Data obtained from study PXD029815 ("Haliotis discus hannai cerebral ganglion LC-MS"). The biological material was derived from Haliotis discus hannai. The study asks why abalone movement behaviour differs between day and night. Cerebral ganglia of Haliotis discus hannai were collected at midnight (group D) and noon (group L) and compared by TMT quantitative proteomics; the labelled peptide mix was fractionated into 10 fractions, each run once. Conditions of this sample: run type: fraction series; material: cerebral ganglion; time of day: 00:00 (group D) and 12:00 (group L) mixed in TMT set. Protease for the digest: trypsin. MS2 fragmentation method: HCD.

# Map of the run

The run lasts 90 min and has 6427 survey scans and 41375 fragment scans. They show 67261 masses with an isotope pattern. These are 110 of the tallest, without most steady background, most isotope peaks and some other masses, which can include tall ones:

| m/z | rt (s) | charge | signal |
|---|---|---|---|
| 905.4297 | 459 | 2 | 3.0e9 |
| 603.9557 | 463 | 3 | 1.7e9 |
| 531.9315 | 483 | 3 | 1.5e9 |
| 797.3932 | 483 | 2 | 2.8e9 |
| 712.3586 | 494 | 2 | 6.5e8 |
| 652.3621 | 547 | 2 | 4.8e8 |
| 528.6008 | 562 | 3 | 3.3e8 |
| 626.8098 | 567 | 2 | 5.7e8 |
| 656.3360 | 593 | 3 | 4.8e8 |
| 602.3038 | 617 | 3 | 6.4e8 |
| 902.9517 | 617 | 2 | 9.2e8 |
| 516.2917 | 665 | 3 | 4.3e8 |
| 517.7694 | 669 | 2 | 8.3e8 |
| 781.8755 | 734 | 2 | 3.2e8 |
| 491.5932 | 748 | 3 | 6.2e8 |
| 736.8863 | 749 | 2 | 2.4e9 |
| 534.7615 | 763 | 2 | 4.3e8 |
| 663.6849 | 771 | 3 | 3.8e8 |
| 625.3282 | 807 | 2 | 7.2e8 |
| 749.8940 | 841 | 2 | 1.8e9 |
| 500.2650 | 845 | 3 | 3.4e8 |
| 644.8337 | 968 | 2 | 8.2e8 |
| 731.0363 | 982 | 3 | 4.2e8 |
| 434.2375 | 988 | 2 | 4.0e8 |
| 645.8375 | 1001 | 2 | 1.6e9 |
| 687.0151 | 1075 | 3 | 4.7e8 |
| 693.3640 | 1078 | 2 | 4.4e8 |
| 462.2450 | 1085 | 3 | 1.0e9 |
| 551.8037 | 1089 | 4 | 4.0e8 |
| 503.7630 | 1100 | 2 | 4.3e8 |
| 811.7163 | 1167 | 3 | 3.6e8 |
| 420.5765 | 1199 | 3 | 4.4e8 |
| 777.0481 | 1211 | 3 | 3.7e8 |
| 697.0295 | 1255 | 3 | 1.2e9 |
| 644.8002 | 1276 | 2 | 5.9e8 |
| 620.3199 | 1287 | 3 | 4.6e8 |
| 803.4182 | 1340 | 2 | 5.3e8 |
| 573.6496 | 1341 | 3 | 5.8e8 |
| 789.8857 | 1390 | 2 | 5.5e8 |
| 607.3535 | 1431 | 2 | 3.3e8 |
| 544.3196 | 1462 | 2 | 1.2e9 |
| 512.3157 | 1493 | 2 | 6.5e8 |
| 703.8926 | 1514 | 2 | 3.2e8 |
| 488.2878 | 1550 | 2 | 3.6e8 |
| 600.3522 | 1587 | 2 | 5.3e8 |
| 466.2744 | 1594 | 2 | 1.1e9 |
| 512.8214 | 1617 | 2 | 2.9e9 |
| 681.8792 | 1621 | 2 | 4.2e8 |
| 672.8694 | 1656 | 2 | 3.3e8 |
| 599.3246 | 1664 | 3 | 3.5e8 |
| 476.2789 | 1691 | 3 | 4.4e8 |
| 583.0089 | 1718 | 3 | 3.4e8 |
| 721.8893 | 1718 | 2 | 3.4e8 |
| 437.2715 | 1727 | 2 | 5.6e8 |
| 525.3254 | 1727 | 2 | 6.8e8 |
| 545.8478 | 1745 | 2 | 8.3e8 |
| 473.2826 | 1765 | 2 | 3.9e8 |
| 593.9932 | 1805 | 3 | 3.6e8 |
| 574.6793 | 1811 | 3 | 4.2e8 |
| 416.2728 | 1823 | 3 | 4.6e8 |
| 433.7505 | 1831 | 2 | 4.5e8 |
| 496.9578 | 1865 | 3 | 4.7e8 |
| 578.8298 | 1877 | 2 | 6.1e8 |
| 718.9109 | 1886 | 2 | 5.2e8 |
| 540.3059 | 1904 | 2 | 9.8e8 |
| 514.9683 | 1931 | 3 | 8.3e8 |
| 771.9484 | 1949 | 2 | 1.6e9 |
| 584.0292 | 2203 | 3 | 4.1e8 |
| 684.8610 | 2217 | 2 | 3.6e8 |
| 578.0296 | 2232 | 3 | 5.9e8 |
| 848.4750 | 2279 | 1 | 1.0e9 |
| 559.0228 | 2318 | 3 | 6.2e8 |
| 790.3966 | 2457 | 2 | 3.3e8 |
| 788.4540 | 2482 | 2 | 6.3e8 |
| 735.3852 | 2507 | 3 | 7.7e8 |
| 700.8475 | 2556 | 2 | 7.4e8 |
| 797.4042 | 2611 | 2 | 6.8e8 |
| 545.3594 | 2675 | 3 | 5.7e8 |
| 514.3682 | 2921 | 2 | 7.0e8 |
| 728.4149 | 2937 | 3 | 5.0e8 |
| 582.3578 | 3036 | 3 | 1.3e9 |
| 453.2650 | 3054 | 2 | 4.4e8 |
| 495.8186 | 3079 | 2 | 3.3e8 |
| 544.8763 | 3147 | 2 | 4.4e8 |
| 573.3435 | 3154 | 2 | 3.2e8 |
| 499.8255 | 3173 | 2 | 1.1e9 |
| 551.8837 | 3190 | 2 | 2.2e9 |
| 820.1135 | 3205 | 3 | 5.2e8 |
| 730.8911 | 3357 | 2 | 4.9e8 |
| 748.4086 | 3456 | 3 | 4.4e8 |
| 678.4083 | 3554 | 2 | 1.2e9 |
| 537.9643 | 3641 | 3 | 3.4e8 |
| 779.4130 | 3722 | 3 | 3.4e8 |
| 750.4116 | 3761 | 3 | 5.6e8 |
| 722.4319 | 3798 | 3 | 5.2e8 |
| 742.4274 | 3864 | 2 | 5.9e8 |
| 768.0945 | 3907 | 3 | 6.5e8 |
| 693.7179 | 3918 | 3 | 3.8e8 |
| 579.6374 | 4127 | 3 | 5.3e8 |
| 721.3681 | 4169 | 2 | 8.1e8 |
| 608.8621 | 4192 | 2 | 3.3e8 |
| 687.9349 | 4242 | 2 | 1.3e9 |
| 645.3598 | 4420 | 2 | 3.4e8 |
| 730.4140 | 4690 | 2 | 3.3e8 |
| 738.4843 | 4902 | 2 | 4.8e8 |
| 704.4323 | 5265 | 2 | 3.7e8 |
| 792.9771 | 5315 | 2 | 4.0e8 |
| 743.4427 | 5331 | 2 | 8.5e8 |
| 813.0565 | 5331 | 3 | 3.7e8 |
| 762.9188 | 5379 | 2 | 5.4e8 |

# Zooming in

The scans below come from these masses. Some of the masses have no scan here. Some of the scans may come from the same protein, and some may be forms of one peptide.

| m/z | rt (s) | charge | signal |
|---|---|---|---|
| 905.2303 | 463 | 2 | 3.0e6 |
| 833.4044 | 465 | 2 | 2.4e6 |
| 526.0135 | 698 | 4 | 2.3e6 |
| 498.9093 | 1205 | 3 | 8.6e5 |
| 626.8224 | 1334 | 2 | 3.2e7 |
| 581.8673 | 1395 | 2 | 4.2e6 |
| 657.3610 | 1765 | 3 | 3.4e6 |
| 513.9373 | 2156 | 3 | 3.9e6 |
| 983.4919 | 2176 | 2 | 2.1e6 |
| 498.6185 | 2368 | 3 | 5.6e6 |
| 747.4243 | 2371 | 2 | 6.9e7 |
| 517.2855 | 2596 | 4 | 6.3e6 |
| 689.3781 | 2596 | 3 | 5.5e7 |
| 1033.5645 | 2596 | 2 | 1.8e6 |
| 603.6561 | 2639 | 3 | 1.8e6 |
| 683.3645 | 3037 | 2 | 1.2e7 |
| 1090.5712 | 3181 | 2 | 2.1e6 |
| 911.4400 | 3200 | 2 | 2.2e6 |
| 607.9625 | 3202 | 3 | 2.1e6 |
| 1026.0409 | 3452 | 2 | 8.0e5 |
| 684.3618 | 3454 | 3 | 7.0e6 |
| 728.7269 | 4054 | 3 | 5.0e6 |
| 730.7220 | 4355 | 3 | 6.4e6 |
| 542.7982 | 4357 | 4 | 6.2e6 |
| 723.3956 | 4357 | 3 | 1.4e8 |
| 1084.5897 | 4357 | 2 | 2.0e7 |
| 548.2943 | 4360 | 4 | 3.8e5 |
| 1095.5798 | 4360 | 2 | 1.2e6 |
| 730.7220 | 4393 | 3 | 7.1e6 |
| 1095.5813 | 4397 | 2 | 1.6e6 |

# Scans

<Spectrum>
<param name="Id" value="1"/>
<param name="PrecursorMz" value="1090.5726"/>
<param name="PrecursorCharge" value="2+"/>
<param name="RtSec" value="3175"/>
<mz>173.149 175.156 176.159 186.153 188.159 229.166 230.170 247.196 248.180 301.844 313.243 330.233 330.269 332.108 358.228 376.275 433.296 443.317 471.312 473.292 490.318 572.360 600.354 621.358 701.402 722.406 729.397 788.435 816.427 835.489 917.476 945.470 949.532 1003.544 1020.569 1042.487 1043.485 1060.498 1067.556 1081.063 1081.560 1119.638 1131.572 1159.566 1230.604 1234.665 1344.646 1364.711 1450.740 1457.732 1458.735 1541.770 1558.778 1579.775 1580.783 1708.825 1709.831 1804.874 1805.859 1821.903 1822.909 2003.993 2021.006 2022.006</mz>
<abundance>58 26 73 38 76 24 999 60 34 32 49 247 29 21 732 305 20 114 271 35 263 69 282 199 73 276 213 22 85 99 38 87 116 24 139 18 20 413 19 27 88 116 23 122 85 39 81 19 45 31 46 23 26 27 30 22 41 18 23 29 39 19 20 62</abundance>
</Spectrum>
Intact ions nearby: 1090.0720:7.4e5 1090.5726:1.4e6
Annotated peaks: 230.170 intact tag | 330.233 a1 | 332.108 internal-SED | 358.228 b1 | 376.275 y1 | 443.317 a2 | 471.312 b2 | 473.292 y2-NH3 | 490.318 y2 | 572.360 a3 | 600.354 b3 | 621.358 y3 | 701.402 a4 | 722.406 y4 | 729.397 b4 | 788.435 a5 | 816.427 b5 | 835.489 y5 | 917.476 a6 | 945.470 b6 | 949.532 y6 | 1003.544 y7-NH3 | 1020.569 y7 | 1042.487 b7-H2O | 1043.485 b7-H2O M+1 | 1060.498 b7 | 1081.063 prec-H2O²⁺ | 1081.560 prec-NH3²⁺ | 1119.638 y8 | 1131.572 a8 | 1159.566 b8 | 1230.604 b9 | 1234.665 y9 | 1344.646 b10 | 1450.740 y11 | 1457.732 b11 | 1458.735 b11 M+1 | 1558.778 b12 | 1579.775 y12 | 1580.783 y12 M+1 | 1708.825 y13 | 1709.831 y13 M+1 | 1804.874 y14-NH3 | 1821.903 y14 | 1822.909 y14 M+1
Ranking:
1. (tmt)-QIEESEDVANLTMNK(tmt) with an M+1 precursor (secure)
Source protein: Paramyosin (A0A286QYA2, Haliotis discus)

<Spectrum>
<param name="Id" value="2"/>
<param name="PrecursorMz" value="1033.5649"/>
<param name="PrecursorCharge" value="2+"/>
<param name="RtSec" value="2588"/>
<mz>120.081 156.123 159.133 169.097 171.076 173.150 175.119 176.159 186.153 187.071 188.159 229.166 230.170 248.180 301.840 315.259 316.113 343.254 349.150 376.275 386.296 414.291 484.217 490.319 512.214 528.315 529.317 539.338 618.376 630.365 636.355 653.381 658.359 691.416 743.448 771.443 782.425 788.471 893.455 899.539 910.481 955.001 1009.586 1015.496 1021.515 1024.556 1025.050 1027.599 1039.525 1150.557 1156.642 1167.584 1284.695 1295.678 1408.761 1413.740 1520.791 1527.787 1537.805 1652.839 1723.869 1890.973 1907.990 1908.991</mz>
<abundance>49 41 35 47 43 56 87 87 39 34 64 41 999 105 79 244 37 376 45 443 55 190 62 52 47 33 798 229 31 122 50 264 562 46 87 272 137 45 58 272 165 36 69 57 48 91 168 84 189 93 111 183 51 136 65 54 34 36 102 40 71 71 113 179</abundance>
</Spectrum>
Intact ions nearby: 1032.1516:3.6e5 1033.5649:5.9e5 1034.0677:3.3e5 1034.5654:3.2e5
Annotated peaks: 230.170 intact tag | 316.113 internal-ADE | 376.275 y1 | 539.338 y2 | 636.355 y3-NH3 | 653.381 y3 | 782.425 y4 | 893.455 y5-NH3 | 899.539 b6 | 910.481 y5 | 1009.586 b7-H2O | 1021.515 y6-H2O | 1024.556 prec-H2O²⁺ | 1025.050 prec-NH3²⁺ | 1027.599 b7 | 1039.525 y6 | 1150.557 y7-NH3 | 1156.642 b8 | 1167.584 y7 | 1284.695 b9 | 1413.740 b10 | 1527.787 b11
Ranking:
1. LADELK(tmt)QEQENYK(tmt) (secure)
Source protein: Paramyosin (A0A286QYA2, Haliotis discus)

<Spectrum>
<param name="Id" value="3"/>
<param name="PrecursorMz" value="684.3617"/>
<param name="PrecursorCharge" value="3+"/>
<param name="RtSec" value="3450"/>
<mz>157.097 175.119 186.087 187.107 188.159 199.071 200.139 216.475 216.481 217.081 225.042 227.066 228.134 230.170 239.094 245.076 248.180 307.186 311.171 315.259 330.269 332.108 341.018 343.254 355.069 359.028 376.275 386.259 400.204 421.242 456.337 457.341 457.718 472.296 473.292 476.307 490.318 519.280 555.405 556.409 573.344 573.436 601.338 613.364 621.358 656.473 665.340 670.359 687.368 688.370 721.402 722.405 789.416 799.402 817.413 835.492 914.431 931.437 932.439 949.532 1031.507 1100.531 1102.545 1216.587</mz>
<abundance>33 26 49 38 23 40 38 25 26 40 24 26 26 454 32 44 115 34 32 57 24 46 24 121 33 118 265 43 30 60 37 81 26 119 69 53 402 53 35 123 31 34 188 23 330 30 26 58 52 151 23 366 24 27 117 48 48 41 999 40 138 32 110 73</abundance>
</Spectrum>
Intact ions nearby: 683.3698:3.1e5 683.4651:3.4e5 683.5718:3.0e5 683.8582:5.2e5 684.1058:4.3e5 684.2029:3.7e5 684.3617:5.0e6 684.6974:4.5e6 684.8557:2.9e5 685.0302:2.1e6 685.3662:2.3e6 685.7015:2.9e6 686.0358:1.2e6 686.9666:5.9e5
Annotated peaks: 186.087 internal-AN | 199.071 internal-ES-H2O | 200.139 internal-NL-CO | 217.081 internal-ES | 227.066 internal-ED-H2O | 228.134 internal-NL | 230.170 intact tag | 245.076 internal-ED | 315.259 a1 | 332.108 internal-SED | 343.254 b1 | 376.275 y1 | 472.296 b2 | 473.292 y2-NH3 | 490.318 y2 | 573.344 a3 | 601.338 b3 | 621.358 y3 | 670.359 b4-H2O | 688.370 b4 | 722.405 y4 | 789.416 a5 | 799.402 b5-H2O | 817.413 b5 | 835.492 y5 | 914.431 b6-H2O | 932.439 b6 | 949.532 y6 | 1031.507 b7 | 1102.545 b8 | 1216.587 b9
Ranking:
1. (tmt)-IEESEDVANLTMNK(tmt) (secure)
Source protein: Paramyosin (A0A286QYA2, Haliotis discus)

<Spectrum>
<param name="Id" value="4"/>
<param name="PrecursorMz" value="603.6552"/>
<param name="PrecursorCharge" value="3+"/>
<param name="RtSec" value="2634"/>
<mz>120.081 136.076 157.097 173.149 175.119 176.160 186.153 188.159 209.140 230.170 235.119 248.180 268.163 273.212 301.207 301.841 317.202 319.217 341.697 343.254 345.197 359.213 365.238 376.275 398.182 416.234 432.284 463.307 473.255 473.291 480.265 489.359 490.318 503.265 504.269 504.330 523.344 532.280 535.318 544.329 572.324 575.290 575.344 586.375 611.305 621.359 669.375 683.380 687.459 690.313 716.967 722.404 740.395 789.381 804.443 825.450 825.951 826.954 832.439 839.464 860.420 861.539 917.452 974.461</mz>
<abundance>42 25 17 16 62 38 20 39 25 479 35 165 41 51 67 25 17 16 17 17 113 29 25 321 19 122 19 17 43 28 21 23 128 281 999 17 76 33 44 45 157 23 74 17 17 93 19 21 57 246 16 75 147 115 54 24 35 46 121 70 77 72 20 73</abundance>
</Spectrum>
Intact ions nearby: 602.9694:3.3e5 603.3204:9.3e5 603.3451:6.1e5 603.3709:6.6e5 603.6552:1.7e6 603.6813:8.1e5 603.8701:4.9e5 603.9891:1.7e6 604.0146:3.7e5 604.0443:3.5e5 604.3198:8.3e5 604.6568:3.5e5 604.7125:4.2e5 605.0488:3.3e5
Compared with scan 3, the neutral mass is about 242.12 Da lighter. The peaks in common include that scan's y1, y2, y3 and y4. Moved by the same mass: that scan's b3 to 359.213 (b1 here), b5 to 575.290 (b3 here), b6 to 690.313 (b4 here), b7 to 789.381 (b5 here), b8 to 860.420 (b6 here).
Annotated peaks: 230.170 intact tag | 359.213 b1 | 376.275 y1 | 473.291 y2-NH3 | 490.318 y2 | 575.290 b3 | 621.359 y3 | 690.313 b4 | 722.404 y4 | 789.381 b5 | 860.420 b6 | 974.461 b7
Ranking:
1. (tmt)-ESEDVANLTMNK(tmt) (secure)
Source protein: Paramyosin (A0A286QYA2, Haliotis discus)

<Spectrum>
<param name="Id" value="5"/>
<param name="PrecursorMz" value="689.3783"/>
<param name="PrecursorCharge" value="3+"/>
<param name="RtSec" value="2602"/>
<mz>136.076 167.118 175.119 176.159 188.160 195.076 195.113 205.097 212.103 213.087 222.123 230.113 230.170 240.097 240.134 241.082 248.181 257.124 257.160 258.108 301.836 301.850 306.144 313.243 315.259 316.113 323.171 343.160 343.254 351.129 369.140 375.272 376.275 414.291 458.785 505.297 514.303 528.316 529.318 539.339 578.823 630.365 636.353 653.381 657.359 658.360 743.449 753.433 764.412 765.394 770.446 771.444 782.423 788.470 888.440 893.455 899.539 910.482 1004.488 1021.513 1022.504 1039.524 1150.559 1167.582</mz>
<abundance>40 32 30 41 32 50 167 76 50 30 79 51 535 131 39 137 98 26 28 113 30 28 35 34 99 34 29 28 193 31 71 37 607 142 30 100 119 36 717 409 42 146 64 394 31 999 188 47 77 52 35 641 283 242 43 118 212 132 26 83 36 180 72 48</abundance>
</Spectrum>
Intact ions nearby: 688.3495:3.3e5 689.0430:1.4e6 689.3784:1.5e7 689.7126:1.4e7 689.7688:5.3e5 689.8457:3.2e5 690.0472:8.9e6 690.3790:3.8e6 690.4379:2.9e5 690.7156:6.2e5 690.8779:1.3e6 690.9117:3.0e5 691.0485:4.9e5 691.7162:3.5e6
The same neutral mass as scan 2, at another charge and at about the same time. Shared peaks include that scan's b6, y1, y2, y3, y4, y5, y6 and y7.
Annotated peaks: 136.076 imm Y | 167.118 b2-H2O | 230.170 intact tag | 316.113 internal-ADE | 376.275 y1 | 505.297 b7-H2O²⁺ | 514.303 b7²⁺ | 539.339 y2 | 578.823 b8²⁺ | 636.353 y3-NH3 | 653.381 y3 | 764.412 y4-H2O | 765.394 y4-NH3 | 782.423 y4 | 893.455 y5-NH3 | 899.539 b6 | 910.482 y5 | 1021.513 y6-H2O | 1022.504 y6-NH3 | 1039.524 y6 | 1150.559 y7-NH3 | 1167.582 y7
Ranking:
1. LADELK(tmt)QEQENYK(tmt) (secure)
Source protein: Paramyosin (A0A286QYA2, Haliotis discus)

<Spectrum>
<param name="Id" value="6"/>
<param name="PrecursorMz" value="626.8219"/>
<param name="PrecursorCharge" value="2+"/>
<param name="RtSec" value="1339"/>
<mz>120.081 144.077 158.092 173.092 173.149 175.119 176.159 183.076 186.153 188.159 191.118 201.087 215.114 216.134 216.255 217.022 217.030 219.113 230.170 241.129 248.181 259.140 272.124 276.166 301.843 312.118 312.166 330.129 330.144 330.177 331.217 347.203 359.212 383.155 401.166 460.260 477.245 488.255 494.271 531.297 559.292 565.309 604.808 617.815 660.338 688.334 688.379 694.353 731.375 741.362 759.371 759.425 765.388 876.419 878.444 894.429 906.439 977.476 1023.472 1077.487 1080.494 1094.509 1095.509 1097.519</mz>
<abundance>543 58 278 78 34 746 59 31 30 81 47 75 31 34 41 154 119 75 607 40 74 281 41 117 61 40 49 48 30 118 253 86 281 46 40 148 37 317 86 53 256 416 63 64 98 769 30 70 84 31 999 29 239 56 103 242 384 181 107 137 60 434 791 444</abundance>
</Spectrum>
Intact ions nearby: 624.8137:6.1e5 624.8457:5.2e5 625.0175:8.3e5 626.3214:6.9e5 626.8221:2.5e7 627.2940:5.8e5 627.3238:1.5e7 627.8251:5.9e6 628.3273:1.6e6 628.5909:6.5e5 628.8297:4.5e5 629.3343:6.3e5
Annotated peaks: 120.081 imm F | 158.092 y1-NH3 | 173.092 internal-AT | 175.119 y1 | 183.076 internal-EA-H2O | 191.118 internal-AF-CO | 201.087 internal-EA | 219.113 internal-AF | 230.170 intact tag | 259.140 y2-NH3 | 272.124 internal-AEA | 276.166 y2 | 312.118 internal-EAE-H2O | 330.129 internal-EAE | 330.177 y3-NH3 | 331.217 a1 | 347.203 y3 | 359.212 b1 | 401.166 internal-EAEA | 460.260 a2 | 477.245 y4-NH3 | 488.255 b2 | 494.271 y4 | 531.297 a3 | 559.292 b3 | 565.309 y5 | 617.815 prec-H2O²⁺ | 660.338 a4 | 688.334 b4 | 694.353 y6 | 731.375 a5 | 741.362 b5-H2O | 759.371 b5 | 765.388 y7 | 876.419 y8-H2O | 878.444 a6 | 894.429 y8 | 906.439 b6 | 977.476 b7
Ranking:
1. (tmt)-EEAEAFATR (secure)
Source protein: Paramyosin (A0A286QYA2, Haliotis discus)

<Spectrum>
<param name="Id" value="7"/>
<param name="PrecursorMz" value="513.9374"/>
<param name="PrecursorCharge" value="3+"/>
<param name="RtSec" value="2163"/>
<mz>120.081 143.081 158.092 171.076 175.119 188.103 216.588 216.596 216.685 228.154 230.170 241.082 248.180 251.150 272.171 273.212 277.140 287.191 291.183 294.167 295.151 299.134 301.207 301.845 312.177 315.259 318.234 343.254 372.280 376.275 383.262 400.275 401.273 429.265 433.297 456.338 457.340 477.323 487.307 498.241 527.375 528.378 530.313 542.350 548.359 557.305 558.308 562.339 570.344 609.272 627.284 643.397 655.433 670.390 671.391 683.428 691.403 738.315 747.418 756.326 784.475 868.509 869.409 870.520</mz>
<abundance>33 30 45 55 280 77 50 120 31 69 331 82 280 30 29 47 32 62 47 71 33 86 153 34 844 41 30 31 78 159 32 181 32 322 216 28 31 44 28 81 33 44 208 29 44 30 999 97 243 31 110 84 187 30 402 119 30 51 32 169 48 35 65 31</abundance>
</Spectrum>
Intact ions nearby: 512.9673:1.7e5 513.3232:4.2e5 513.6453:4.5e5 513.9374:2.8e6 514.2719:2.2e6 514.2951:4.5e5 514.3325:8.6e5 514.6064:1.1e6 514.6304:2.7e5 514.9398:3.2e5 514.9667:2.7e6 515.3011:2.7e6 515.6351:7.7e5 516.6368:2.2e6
Annotated peaks: 158.092 y1-NH3 | 175.119 y1 | 230.170 intact tag | 273.212 a1 | 294.167 y2-H2O | 295.151 y2-NH3 | 301.207 b1 | 312.177 y2 | 401.273 a2 | 429.265 b2 | 498.241 y4 | 530.313 a3 | 558.308 b3 | 609.272 y5-H2O | 627.284 y5 | 643.397 a4 | 671.391 b4 | 738.315 y6-H2O | 756.326 y6 | 784.475 b5 | 869.409 y7
Ranking:
1. (tmt)-AQQ(deam)LIEEADHR (secure)
Source protein: Paramyosin (A0A286QYA2, Haliotis discus)

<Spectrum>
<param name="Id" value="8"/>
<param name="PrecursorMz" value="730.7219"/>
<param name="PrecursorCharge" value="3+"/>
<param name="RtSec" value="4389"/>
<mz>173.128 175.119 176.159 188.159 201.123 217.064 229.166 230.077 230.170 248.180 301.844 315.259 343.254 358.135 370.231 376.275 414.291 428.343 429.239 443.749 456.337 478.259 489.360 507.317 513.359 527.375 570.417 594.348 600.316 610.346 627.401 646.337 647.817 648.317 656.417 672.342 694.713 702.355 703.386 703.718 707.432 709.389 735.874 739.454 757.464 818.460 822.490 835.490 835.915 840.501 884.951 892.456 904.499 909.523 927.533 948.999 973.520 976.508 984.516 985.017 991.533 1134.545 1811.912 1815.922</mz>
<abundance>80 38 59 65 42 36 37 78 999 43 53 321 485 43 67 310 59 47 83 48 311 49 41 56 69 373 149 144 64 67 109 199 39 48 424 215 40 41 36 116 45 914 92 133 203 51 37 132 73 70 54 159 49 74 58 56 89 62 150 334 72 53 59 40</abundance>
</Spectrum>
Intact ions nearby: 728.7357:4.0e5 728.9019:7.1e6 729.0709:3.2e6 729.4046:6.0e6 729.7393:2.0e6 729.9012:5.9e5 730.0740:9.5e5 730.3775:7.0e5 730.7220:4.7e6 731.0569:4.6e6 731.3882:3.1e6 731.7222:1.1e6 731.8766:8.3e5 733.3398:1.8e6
Annotated peaks: 230.170 intact tag | 315.259 a1 | 343.254 b1 | 376.275 y1 | 428.343 a2 | 456.337 b2 | 507.317 y2 | 527.375 b3 | 594.348 y3 | 600.316 y8²⁺ | 656.417 b4 | 707.432 y4 | 709.389 prec-CH4SO³⁺ | 739.454 b5-H2O | 757.464 b5 | 818.460 y5-NH3 | 835.490 y5 | 840.501 b6-CH4SO | 904.499 b6 | 927.533 b7-CH4SO | 973.520 b7-H2O | 991.533 b7
Ranking:
1. (tmt)-ILAETM(ox)SINDQLSMK(tmt) and a sodium ion in place of a proton (+21.982 Da), position not fixed by the fragments (probable)
Source protein: Paramyosin (A0A286QYA2, Haliotis discus)

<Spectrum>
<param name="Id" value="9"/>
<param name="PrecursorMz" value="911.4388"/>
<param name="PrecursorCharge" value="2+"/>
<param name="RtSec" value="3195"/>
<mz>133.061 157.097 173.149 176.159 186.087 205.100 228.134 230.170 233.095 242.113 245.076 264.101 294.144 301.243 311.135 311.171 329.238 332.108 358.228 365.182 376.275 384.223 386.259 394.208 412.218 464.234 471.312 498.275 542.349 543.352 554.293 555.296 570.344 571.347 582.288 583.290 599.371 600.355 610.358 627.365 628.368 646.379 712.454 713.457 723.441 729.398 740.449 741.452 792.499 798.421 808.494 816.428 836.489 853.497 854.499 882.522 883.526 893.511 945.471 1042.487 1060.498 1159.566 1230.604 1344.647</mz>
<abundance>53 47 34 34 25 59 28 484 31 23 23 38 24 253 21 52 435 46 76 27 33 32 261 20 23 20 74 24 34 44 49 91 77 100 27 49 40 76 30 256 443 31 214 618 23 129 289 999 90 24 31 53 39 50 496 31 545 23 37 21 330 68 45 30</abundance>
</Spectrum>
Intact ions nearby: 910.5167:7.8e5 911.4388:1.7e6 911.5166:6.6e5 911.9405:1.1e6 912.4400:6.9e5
Annotated peaks: 133.061 y1 | 230.170 intact tag | 264.101 y2 | 358.228 b1 | 471.312 b2 | 600.355 b3 | 729.398 b4 | 798.421 b5-H2O | 816.428 b5 | 945.471 b6 | 1042.487 b7-H2O | 1060.498 b7 | 1159.566 b8 | 1230.604 b9 | 1344.647 b10
Ranking:
1. (tmt)-QIEESEDVANLTMN (probable)
Source protein: Paramyosin (A0A286QYA2, Haliotis discus)

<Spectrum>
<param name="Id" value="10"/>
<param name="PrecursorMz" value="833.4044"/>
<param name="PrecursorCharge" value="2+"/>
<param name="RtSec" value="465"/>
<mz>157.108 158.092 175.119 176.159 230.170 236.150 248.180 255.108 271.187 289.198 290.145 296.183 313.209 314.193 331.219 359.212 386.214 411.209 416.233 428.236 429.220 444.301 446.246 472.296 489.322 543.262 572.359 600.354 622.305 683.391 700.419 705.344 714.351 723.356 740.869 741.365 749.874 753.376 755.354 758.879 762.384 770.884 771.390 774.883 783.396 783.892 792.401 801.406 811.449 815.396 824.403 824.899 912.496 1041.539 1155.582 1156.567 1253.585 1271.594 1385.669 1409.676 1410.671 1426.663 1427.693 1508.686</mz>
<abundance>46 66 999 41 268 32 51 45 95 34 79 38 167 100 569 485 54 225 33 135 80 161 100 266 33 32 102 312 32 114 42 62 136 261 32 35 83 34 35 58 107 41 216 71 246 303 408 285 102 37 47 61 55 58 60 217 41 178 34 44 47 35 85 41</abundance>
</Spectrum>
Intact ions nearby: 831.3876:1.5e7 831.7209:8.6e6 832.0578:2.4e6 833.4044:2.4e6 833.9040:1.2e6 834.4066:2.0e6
Annotated peaks: 157.108 y1-H2O | 158.092 y1-NH3 | 175.119 y1 | 230.170 intact tag | 313.209 y2-H2O | 314.193 y2-NH3 | 331.219 y2 | 359.212 b1 | 428.236 y3-H2O | 429.220 y3-NH3 | 444.301 a2 | 446.246 y3 | 472.296 b2 | 543.262 y4-H2O | 572.359 a3 | 600.354 b3 | 683.391 b4-CH4SO | 801.406 prec-CH4SO²⁺ | 811.449 b5-CH4SO | 824.403 prec-H2O²⁺ | 824.899 prec-NH3²⁺ | 912.496 b6-CH4SO | 1041.539 b7-CH4SO | 1156.567 b8-CH4SO | 1271.594 b9-CH4SO | 1427.693 b10-CH4SO
Ranking:
1. (tmt)-EIQM(ox)QTEDDRR (secure)
Source protein: Paramyosin (A0A286QYA2, Haliotis discus)

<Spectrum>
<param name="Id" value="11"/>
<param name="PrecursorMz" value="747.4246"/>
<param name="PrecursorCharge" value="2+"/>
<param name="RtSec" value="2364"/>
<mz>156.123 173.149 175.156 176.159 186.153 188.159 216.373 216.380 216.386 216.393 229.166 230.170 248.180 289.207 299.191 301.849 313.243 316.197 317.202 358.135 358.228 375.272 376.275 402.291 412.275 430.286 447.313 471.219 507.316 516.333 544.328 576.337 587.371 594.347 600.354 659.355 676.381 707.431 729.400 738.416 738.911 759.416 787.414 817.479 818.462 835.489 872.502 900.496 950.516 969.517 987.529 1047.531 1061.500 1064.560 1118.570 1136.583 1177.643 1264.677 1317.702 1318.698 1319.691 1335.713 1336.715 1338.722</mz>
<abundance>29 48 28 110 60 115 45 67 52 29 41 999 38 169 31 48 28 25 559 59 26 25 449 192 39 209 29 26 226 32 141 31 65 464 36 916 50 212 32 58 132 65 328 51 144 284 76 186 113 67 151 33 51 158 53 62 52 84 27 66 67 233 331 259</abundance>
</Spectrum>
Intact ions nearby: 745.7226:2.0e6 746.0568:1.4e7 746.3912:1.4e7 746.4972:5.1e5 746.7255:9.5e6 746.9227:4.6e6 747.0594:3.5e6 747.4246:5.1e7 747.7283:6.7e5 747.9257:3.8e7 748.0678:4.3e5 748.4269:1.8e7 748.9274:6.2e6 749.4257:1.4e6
Against scan 8, the neutral mass is about 696.31 Da lighter. The peaks in common include that scan's y1, y2, y3, y4 and y5.
Annotated peaks: 230.170 intact tag | 289.207 a1 | 317.202 b1 | 358.135 internal-NDQ | 376.275 y1 | 402.291 a2 | 412.275 b2-H2O | 430.286 b2 | 471.219 internal-INDQ | 507.316 y2 | 516.333 a3 | 544.328 b3 | 576.337 y3-H2O | 594.347 y3 | 659.355 b4 | 707.431 y4 | 738.416 prec-H2O²⁺ | 738.911 prec-NH3²⁺ | 759.416 a5 | 787.414 b5 | 817.479 y5-H2O | 818.462 y5-NH3 | 835.489 y5 | 872.502 a6 | 900.496 b6 | 950.516 y6 | 969.517 b7-H2O | 987.529 b7 | 1047.531 y7-NH3 | 1064.560 y7 | 1118.570 b8 | 1177.643 y8
Ranking:
1. (tmt)-SINDQLSMK(tmt) (secure)
Source protein: Paramyosin (A0A286QYA2, Haliotis discus)

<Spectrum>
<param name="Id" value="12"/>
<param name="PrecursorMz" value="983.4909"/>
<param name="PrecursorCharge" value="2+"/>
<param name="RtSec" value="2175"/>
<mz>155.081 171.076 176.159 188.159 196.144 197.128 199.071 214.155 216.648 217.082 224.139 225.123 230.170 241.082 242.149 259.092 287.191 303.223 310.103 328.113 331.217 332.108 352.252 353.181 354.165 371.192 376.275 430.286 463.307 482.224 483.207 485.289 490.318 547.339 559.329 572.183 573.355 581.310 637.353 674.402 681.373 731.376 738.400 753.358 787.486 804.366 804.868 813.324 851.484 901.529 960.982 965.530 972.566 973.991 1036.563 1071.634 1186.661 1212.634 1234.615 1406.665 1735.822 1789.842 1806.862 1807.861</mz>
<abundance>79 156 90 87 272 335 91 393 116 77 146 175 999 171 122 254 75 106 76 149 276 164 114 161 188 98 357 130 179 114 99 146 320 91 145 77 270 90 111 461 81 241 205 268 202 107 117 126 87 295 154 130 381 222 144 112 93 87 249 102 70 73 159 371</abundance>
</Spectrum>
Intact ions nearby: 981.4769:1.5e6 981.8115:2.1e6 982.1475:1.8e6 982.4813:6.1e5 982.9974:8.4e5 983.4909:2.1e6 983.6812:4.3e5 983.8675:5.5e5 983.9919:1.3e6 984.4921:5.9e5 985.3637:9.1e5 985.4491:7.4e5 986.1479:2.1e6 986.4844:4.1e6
Annotated peaks: 214.155 a2 | 224.139 b2-H2O | 225.123 b2-NH3 | 230.170 intact tag | 242.149 b2 | 332.108 internal-SED | 353.181 b3-H2O | 354.165 b3-NH3 | 371.192 b3 | 376.275 y1 | 482.224 b4-H2O | 483.207 b4-NH3 | 490.318 y2 | 573.355 y3-CH4SO | 637.353 y3 | 674.402 y4-CH4SO | 738.400 y4 | 787.486 y5-CH4SO | 813.324 b7-H2O | 851.484 y5 | 901.529 y6-CH4SO | 965.530 y6 | 972.566 y7-CH4SO | 1036.563 y7 | 1071.634 y8-CH4SO | 1186.661 y9-CH4SO
Ranking:
1. QIEESEDVANLTM(ox)NK(tmt) (probable)
Source protein: Paramyosin (A0A286QYA2, Haliotis discus)

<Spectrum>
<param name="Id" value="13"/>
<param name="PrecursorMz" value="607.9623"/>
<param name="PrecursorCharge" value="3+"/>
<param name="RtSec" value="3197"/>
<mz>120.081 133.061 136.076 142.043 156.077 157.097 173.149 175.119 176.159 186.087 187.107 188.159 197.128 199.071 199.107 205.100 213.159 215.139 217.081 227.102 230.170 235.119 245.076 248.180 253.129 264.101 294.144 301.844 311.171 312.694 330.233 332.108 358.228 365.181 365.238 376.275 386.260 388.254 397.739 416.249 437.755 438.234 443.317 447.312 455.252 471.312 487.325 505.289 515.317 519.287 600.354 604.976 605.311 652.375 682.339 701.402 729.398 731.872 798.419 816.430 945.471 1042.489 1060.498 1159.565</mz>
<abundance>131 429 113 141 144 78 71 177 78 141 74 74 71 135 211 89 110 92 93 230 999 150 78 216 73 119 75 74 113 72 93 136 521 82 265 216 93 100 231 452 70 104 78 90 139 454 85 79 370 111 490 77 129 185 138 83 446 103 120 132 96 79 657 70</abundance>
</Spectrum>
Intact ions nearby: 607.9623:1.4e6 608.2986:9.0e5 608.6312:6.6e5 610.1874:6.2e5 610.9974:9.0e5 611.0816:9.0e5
The same neutral mass as scan 9, in a different charge state and at about the same time. Recurring here: that scan's b3, b4, b5, b6, b7, b8, y1 and y2.
Annotated peaks: 133.061 y1 | 230.170 intact tag | 264.101 y2 | 330.233 a1 | 332.108 internal-SED | 358.228 b1 | 443.317 a2 | 471.312 b2 | 600.354 b3 | 701.402 a4 | 729.398 b4 | 798.419 b5-H2O | 816.430 b5 | 945.471 b6 | 1042.489 b7-H2O | 1060.498 b7 | 1159.565 b8
Ranking:
1. (tmt)-QIEESEDVANLTMN (secure)
Source protein: Paramyosin (A0A286QYA2, Haliotis discus)

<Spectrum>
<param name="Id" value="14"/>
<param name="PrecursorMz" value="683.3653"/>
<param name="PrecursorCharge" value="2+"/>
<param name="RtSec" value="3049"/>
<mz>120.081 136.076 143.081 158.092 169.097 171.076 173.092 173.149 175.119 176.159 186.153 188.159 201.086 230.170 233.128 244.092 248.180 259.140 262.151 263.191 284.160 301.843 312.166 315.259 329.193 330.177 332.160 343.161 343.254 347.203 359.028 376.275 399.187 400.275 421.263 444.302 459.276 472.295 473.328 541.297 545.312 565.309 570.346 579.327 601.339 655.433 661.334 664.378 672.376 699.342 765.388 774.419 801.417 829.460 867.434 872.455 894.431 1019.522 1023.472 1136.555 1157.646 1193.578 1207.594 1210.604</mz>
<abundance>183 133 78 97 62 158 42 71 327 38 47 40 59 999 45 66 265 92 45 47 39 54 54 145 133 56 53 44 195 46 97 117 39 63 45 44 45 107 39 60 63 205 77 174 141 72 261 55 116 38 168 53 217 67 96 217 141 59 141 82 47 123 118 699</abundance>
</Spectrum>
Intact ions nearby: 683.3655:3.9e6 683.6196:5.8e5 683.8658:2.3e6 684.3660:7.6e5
Against scan 6, this peptide measures about 113.09 Da heavier. The peaks in common include scan 6's y1, y3, y5, y7 and y8. Shifted by that mass: scan 6's b1 to 472.295 (b2 here), b2 to 601.339 (b3 here), b3 to 672.376 (b4 here), b4 to 801.417 (b5 here), b5 to 872.455 (b6 here).
Annotated peaks: 120.081 imm F | 158.092 y1-NH3 | 175.119 y1 | 230.170 intact tag | 259.140 y2-NH3 | 315.259 a1 | 329.193 y3-H2O | 330.177 y3-NH3 | 343.254 b1 | 347.203 y3 | 444.302 a2 | 472.295 b2 | 565.309 y5 | 601.339 b3 | 672.376 b4 | 765.388 y7 | 801.417 b5 | 872.455 b6 | 894.431 y8 | 1019.522 b7 | 1023.472 y9
Ranking:
1. (tmt)-LEEAEAFATR (secure)
Source protein: Paramyosin (A0A286QYA2, Haliotis discus)

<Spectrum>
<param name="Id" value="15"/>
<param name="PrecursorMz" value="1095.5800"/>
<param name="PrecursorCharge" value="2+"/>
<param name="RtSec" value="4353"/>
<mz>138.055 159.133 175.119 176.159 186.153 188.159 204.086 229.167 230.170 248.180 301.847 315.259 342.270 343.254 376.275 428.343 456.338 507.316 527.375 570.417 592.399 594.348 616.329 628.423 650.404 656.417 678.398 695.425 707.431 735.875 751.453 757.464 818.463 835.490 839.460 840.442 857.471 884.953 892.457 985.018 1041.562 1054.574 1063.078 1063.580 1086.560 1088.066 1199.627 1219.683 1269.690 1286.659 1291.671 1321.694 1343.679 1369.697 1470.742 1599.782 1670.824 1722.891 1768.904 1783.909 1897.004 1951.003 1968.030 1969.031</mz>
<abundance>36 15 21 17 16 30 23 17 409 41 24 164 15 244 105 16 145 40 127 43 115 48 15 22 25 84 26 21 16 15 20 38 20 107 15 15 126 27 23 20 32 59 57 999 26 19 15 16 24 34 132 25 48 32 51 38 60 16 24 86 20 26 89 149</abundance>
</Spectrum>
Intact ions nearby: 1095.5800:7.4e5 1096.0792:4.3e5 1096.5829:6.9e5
The same neutral mass as scan 8, at another charge. Shared peaks include scan 8's b3, b4, b5, y1, y2, y3, y4 and y5.
Annotated peaks: 230.170 intact tag | 315.259 a1 | 343.254 b1 | 376.275 y1 | 428.343 a2 | 456.338 b2 | 507.316 y2 | 527.375 b3 | 594.348 y3 | 628.423 a4 | 656.417 b4 | 707.431 y4 | 757.464 b5 | 818.463 y5-NH3 | 835.490 y5 | 1063.580 prec-CH4SO²⁺ | 1199.627 y8 | 1286.659 y9 | 1291.671 b10-CH4SO | 1369.697 y10-CH4SO | 1470.742 y11-CH4SO | 1599.782 y12-CH4SO | 1670.824 y13-CH4SO | 1783.909 y14-CH4SO
Ranking:
1. (tmt)-ILAETM(ox)SINDQLSMK(tmt) and a sodium ion in place of a proton (+21.982 Da), position not fixed by the fragments (probable)
Source protein: Paramyosin (A0A286QYA2, Haliotis discus)

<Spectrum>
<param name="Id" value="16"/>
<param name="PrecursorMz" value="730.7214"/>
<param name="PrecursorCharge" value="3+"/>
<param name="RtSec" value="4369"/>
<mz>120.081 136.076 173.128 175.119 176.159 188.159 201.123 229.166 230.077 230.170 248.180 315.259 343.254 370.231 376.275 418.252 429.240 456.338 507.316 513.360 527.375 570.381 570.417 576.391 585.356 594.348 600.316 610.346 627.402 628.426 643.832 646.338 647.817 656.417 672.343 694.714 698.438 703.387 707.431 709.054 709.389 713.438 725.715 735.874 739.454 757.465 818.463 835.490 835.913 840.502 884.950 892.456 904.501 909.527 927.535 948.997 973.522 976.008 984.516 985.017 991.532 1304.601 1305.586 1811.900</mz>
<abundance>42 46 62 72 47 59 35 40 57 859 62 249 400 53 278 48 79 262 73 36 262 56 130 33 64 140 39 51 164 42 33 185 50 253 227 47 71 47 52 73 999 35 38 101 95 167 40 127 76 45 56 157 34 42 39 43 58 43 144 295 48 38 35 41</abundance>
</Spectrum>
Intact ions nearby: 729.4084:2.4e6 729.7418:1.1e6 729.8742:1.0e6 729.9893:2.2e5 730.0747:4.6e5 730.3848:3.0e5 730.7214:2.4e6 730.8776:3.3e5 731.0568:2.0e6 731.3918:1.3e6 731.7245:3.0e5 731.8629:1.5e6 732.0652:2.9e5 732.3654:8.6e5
Same precursor as scan 8 and at about the same time. The peaks in common include scan 8's b6, b7, y1, y2, y3, y4, y5 and y8²⁺.
Annotated peaks: 230.170 intact tag | 315.259 a1 | 343.254 b1 | 376.275 y1 | 418.252 y5²⁺ | 456.338 b2 | 507.316 y2 | 527.375 b3 | 594.348 y3 | 600.316 y8²⁺ | 628.426 a4 | 643.832 y9²⁺ | 656.417 b4 | 707.431 y4 | 709.389 prec-CH4SO³⁺ | 739.454 b5-H2O | 757.465 b5 | 818.463 y5-NH3 | 835.490 y5 | 840.502 b6-CH4SO | 904.501 b6 | 927.535 b7-CH4SO | 973.522 b7-H2O | 991.532 b7
Ranking:
1. (tmt)-ILAETM(ox)SINDQLSMK(tmt) + a sodium ion in place of a proton (+21.982 Da) (site open) (probable)
Source protein: Paramyosin (A0A286QYA2, Haliotis discus)

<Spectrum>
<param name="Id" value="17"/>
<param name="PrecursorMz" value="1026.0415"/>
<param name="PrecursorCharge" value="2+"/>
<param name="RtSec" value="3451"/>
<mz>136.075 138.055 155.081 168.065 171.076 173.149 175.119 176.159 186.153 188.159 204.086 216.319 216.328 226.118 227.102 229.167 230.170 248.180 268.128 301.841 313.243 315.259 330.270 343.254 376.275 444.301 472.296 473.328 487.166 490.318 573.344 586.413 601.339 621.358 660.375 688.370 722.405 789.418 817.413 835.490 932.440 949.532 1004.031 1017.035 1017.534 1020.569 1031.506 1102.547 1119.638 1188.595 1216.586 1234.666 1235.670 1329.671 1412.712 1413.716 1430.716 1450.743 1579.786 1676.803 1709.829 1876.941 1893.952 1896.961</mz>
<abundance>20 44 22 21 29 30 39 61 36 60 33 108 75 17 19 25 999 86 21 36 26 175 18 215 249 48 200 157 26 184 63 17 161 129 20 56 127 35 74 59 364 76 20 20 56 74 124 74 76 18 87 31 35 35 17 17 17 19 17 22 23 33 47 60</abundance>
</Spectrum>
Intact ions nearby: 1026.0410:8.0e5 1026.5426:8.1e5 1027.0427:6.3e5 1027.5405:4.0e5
Same neutral mass as scan 3, at another charge and at about the same time. The peaks in common include scan 3's b8, b9, y1, y2, y3, y4, y5 and y6.
Annotated peaks: 230.170 intact tag | 315.259 a1 | 343.254 b1 | 376.275 y1 | 444.301 a2 | 472.296 b2 | 490.318 y2 | 573.344 a3 | 601.339 b3 | 621.358 y3 | 660.375 a4 | 688.370 b4 | 722.405 y4 | 789.418 a5 | 817.413 b5 | 835.490 y5 | 932.440 b6 | 949.532 y6 | 1017.035 prec-H2O²⁺ | 1017.534 prec-NH3²⁺ | 1020.569 y7 | 1031.506 b7 | 1102.547 b8 | 1119.638 y8 | 1188.595 a9 | 1216.586 b9 | 1234.666 y9 | 1235.670 y9 M+1 | 1329.671 b10 | 1412.712 b11-H2O | 1413.716 b11-H2O M+1 | 1430.716 b11 | 1450.743 y11 | 1579.786 y12
Ranking:
1. (tmt)-IEESEDVANLTMNK(tmt) (secure)
Source protein: Paramyosin (A0A286QYA2, Haliotis discus)

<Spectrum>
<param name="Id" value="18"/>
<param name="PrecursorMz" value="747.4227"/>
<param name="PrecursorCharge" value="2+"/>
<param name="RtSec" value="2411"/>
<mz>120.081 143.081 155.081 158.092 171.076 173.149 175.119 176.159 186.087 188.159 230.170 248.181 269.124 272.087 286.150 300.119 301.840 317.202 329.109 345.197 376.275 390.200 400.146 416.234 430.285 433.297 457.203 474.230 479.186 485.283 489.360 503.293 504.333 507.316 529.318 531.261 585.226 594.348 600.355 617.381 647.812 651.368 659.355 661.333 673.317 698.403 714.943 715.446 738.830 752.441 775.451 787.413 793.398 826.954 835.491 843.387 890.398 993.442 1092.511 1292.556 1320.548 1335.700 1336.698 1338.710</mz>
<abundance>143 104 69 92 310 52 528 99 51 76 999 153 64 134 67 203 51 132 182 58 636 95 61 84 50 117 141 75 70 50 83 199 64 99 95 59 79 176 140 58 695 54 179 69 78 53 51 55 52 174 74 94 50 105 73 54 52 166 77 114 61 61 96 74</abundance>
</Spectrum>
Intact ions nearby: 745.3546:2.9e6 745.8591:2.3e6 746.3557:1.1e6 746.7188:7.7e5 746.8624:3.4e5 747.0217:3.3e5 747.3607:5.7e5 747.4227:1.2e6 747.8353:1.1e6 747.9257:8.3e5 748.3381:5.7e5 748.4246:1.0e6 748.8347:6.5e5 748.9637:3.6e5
The same precursor as scan 11. Recurring here: scan 11's b1, b2, b4, b5, y1, y2, y3 and y5.
Annotated peaks: 230.170 intact tag | 317.202 b1 | 376.275 y1 | 430.285 b2 | 507.316 y2 | 594.348 y3 | 659.355 b4 | 787.413 b5 | 835.491 y5
Ranking:
1. (tmt)-SINDQLSMK(tmt) (secure)
Source protein: Paramyosin (A0A286QYA2, Haliotis discus)

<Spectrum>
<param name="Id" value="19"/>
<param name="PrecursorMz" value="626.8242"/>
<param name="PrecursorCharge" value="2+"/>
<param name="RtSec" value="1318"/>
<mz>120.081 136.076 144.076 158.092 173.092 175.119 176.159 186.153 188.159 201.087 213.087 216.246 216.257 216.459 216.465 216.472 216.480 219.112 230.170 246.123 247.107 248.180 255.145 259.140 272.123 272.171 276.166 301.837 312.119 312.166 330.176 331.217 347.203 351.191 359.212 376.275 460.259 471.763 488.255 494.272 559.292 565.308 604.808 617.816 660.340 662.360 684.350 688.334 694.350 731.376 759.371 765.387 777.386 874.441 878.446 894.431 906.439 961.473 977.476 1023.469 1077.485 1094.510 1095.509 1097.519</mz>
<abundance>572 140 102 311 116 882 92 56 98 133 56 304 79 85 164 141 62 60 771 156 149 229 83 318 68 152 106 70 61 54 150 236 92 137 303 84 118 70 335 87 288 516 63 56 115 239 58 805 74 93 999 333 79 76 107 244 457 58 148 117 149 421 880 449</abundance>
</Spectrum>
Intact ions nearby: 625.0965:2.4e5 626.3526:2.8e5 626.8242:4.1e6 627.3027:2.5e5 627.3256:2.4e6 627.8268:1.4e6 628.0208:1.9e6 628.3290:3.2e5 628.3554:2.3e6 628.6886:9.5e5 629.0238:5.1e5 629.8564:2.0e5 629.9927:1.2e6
Same precursor as scan 6 and at about the same time. The peaks in common include that scan's y1, y2, y3, y4, y5, y6, y7 and y8.
Annotated peaks: 120.081 imm F | 158.092 y1-NH3 | 173.092 internal-AT | 175.119 y1 | 201.087 internal-EA | 219.112 internal-AF | 230.170 intact tag | 259.140 y2-NH3 | 272.123 internal-AEA | 276.166 y2 | 330.176 y3-NH3 | 331.217 a1 | 347.203 y3 | 359.212 b1 | 460.259 a2 | 488.255 b2 | 494.272 y4 | 559.292 b3 | 565.308 y5 | 617.816 prec-H2O²⁺ | 660.340 a4 | 688.334 b4 | 694.350 y6 | 731.376 a5 | 759.371 b5 | 765.387 y7 | 878.446 a6 | 894.431 y8 | 906.439 b6 | 977.476 b7
Ranking:
1. (tmt)-EEAEAFATR (secure)
Source protein: Paramyosin (A0A286QYA2, Haliotis discus)

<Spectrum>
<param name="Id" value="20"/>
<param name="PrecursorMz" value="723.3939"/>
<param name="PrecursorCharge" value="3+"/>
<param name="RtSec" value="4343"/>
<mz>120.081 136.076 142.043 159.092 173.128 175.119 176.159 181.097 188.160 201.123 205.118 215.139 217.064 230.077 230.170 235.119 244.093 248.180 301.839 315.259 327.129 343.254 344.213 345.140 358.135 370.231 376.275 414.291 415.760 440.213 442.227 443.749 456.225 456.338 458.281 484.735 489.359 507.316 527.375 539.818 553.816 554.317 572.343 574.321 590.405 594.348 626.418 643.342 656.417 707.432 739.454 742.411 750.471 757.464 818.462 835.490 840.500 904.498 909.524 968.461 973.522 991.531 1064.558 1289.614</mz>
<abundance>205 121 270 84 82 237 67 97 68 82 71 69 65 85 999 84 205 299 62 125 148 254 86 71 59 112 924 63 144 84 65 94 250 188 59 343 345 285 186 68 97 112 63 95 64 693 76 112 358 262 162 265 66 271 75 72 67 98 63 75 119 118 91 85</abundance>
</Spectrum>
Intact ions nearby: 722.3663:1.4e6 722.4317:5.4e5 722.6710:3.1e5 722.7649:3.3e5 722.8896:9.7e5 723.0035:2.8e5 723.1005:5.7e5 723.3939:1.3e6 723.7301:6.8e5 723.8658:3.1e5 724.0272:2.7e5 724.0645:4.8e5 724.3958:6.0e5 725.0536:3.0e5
Against scan 16, this peptide measures about 21.98 Da lighter. The peaks in common include that scan's b5, b6, b7, y1, y2, y3, y4 and y5.
Annotated peaks: 230.170 intact tag | 315.259 a1 | 343.254 b1 | 358.135 internal-NDQ | 376.275 y1 | 456.338 b2 | 507.316 y2 | 527.375 b3 | 594.348 y3 | 656.417 b4 | 707.432 y4 | 739.454 b5-H2O | 757.464 b5 | 818.462 y5-NH3 | 835.490 y5 | 840.500 b6-CH4SO | 904.498 b6 | 973.522 b7-H2O | 991.531 b7 | 1064.558 y7
Ranking:
1. (tmt)-ILAETM(ox)SINDQLSMK(tmt) (secure)
Source protein: Paramyosin (A0A286QYA2, Haliotis discus)

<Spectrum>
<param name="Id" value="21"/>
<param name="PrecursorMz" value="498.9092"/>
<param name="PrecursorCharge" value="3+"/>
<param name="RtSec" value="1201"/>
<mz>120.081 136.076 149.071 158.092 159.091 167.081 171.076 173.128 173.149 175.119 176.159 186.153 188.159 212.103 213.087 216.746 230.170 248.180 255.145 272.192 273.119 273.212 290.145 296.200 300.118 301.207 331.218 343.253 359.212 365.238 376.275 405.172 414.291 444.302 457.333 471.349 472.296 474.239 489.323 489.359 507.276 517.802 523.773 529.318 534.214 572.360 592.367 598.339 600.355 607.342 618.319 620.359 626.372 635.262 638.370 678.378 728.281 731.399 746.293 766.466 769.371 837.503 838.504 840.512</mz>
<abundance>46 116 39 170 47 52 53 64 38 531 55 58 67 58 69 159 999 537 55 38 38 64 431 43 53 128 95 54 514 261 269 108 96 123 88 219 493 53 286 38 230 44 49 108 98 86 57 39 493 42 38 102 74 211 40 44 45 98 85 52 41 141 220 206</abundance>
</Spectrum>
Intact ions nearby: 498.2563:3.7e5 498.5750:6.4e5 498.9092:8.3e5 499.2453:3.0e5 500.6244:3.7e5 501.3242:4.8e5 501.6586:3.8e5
Annotated peaks: 158.092 y1-NH3 | 175.119 y1 | 230.170 intact tag | 273.119 y2-NH3 | 290.145 y2 | 331.218 a1 | 359.212 b1 | 405.172 y3 | 444.302 a2 | 472.296 b2 | 534.214 y4 | 572.360 a3 | 600.355 b3 | 635.262 y5 | 731.399 b4 | 746.293 y6-NH3
Ranking:
1. (tmt)-EIQMQTEDDR with an M+1 precursor (secure)
Source protein: Paramyosin (A0A286QYA2, Haliotis discus)

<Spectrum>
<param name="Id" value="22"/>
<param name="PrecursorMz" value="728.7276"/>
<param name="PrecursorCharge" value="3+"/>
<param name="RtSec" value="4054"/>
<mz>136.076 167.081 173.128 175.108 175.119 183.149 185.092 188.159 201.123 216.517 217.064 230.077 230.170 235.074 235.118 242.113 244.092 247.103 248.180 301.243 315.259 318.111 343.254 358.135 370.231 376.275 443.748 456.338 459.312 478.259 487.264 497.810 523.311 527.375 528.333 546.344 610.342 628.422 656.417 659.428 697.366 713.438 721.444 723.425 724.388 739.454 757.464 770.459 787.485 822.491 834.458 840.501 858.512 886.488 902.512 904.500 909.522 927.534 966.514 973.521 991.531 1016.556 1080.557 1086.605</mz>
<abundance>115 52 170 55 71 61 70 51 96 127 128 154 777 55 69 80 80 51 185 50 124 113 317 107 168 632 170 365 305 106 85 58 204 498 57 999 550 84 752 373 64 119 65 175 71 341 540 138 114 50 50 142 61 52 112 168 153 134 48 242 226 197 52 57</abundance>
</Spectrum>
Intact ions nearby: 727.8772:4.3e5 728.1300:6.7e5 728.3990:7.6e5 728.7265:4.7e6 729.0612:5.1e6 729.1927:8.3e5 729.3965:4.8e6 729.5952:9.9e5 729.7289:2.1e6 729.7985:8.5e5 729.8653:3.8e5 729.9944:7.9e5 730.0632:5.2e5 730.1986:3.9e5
Relative to scan 20, the neutral mass is about 16.00 Da heavier. The peaks in common include that scan's b1, b2, b3, b4, b5, b6, b7 and y1. Moved by the same mass: scan 20's y2 to 523.311, y3 to 610.342, y4 to 723.425, y7 to 1080.557.
Annotated peaks: 173.128 internal-SI-CO | 201.123 internal-SI | 217.064 internal-M(ox)S-H2O | 230.077 internal-ND | 230.170 intact tag | 235.074 internal-M(ox)S | 244.092 internal-DQ | 315.259 a1 | 343.254 b1 | 358.135 internal-NDQ | 376.275 y1 | 456.338 b2 | 459.312 y2-CH4SO | 523.311 y2 | 527.375 b3 | 546.344 y3-CH4SO | 610.342 y3 | 628.422 a4 | 656.417 b4 | 659.428 y4-CH4SO | 723.425 y4 | 739.454 b5-H2O | 757.464 b5 | 787.485 y5-CH4SO | 834.458 y5-NH3 | 840.501 b6-CH4SO | 886.488 b6-H2O | 902.512 y6-CH4SO | 904.500 b6 | 927.534 b7-CH4SO | 966.514 y6 | 973.521 b7-H2O | 991.531 b7 | 1016.556 y7-CH4SO | 1080.557 y7 | 1086.605 b8-H2O
Ranking:
1. (tmt)-ILAETM(ox)SINDQLSM(ox)K(tmt) (secure)
Source protein: Paramyosin (A0A286QYA2, Haliotis discus)

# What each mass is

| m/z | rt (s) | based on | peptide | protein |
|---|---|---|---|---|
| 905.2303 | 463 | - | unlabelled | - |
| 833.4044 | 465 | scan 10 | (tmt)-EIQM(ox)QTEDDRR | Paramyosin (A0A286QYA2) |
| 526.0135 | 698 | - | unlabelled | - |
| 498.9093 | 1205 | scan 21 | (tmt)-EIQMQTEDDR with an M+1 precursor | Paramyosin (A0A286QYA2) |
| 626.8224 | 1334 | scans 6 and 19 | (tmt)-EEAEAFATR | Paramyosin (A0A286QYA2) |
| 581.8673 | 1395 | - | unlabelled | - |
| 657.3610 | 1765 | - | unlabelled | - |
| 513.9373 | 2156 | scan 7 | (tmt)-AQQ(deam)LIEEADHR | Paramyosin (A0A286QYA2) |
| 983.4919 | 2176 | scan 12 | QIEESEDVANLTM(ox)NK(tmt) | Paramyosin (A0A286QYA2) |
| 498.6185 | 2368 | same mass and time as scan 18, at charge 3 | (tmt)-SINDQLSMK(tmt) | Paramyosin (A0A286QYA2) |
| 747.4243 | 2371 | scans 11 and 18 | (tmt)-SINDQLSMK(tmt) | Paramyosin (A0A286QYA2) |
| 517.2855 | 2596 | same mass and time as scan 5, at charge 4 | LADELK(tmt)QEQENYK(tmt) | Paramyosin (A0A286QYA2) |
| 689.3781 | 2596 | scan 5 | LADELK(tmt)QEQENYK(tmt) | Paramyosin (A0A286QYA2) |
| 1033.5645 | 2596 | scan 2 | LADELK(tmt)QEQENYK(tmt) | Paramyosin (A0A286QYA2) |
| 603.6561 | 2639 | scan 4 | (tmt)-ESEDVANLTMNK(tmt) | Paramyosin (A0A286QYA2) |
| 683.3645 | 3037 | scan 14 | (tmt)-LEEAEAFATR | Paramyosin (A0A286QYA2) |
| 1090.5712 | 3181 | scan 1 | (tmt)-QIEESEDVANLTMNK(tmt) with an M+1 precursor | Paramyosin (A0A286QYA2) |
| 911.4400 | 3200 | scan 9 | (tmt)-QIEESEDVANLTMN | Paramyosin (A0A286QYA2) |
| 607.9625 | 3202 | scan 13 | (tmt)-QIEESEDVANLTMN | Paramyosin (A0A286QYA2) |
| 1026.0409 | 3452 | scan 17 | (tmt)-IEESEDVANLTMNK(tmt) | Paramyosin (A0A286QYA2) |
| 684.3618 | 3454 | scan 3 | (tmt)-IEESEDVANLTMNK(tmt) | Paramyosin (A0A286QYA2) |
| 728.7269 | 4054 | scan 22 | (tmt)-ILAETM(ox)SINDQLSM(ox)K(tmt) | Paramyosin (A0A286QYA2) |
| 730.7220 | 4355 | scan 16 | (tmt)-ILAETM(ox)SINDQLSMK(tmt) + a sodium ion in place of a proton (+21.982 Da) (site open) | Paramyosin (A0A286QYA2) |
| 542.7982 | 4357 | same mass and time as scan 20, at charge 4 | (tmt)-ILAETM(ox)SINDQLSMK(tmt) | Paramyosin (A0A286QYA2) |
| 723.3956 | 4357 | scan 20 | (tmt)-ILAETM(ox)SINDQLSMK(tmt) | Paramyosin (A0A286QYA2) |
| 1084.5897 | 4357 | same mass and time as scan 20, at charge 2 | (tmt)-ILAETM(ox)SINDQLSMK(tmt) | Paramyosin (A0A286QYA2) |
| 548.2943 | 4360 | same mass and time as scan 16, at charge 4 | (tmt)-ILAETM(ox)SINDQLSMK(tmt) plus a sodium ion in place of a proton (+21.982 Da), site not determined | Paramyosin (A0A286QYA2) |
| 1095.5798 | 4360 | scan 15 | (tmt)-ILAETM(ox)SINDQLSMK(tmt) + a sodium ion in place of a proton (+21.982 Da) (site open) | Paramyosin (A0A286QYA2) |
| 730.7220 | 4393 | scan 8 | (tmt)-ILAETM(ox)SINDQLSMK(tmt) with a sodium ion in place of a proton (+21.982 Da); the site is not settled | Paramyosin (A0A286QYA2) |
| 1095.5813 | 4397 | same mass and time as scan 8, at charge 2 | (tmt)-ILAETM(ox)SINDQLSMK(tmt) with a sodium ion in place of a proton (+21.982 Da) (unlocalised) | Paramyosin (A0A286QYA2) |

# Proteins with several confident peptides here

- Scans 1, 2, 3, 4, 5, 6, 7, 8, 9, 10, 11, 12, 13, 14, 15, 16, 17, 18, 19, 20, 21 and 22: 12 peptides of Paramyosin (A0A286QYA2, Haliotis discus). These scans cover residues 688-700, 720-729, 772-797, 804-818 and 822-832 of its 860 residues.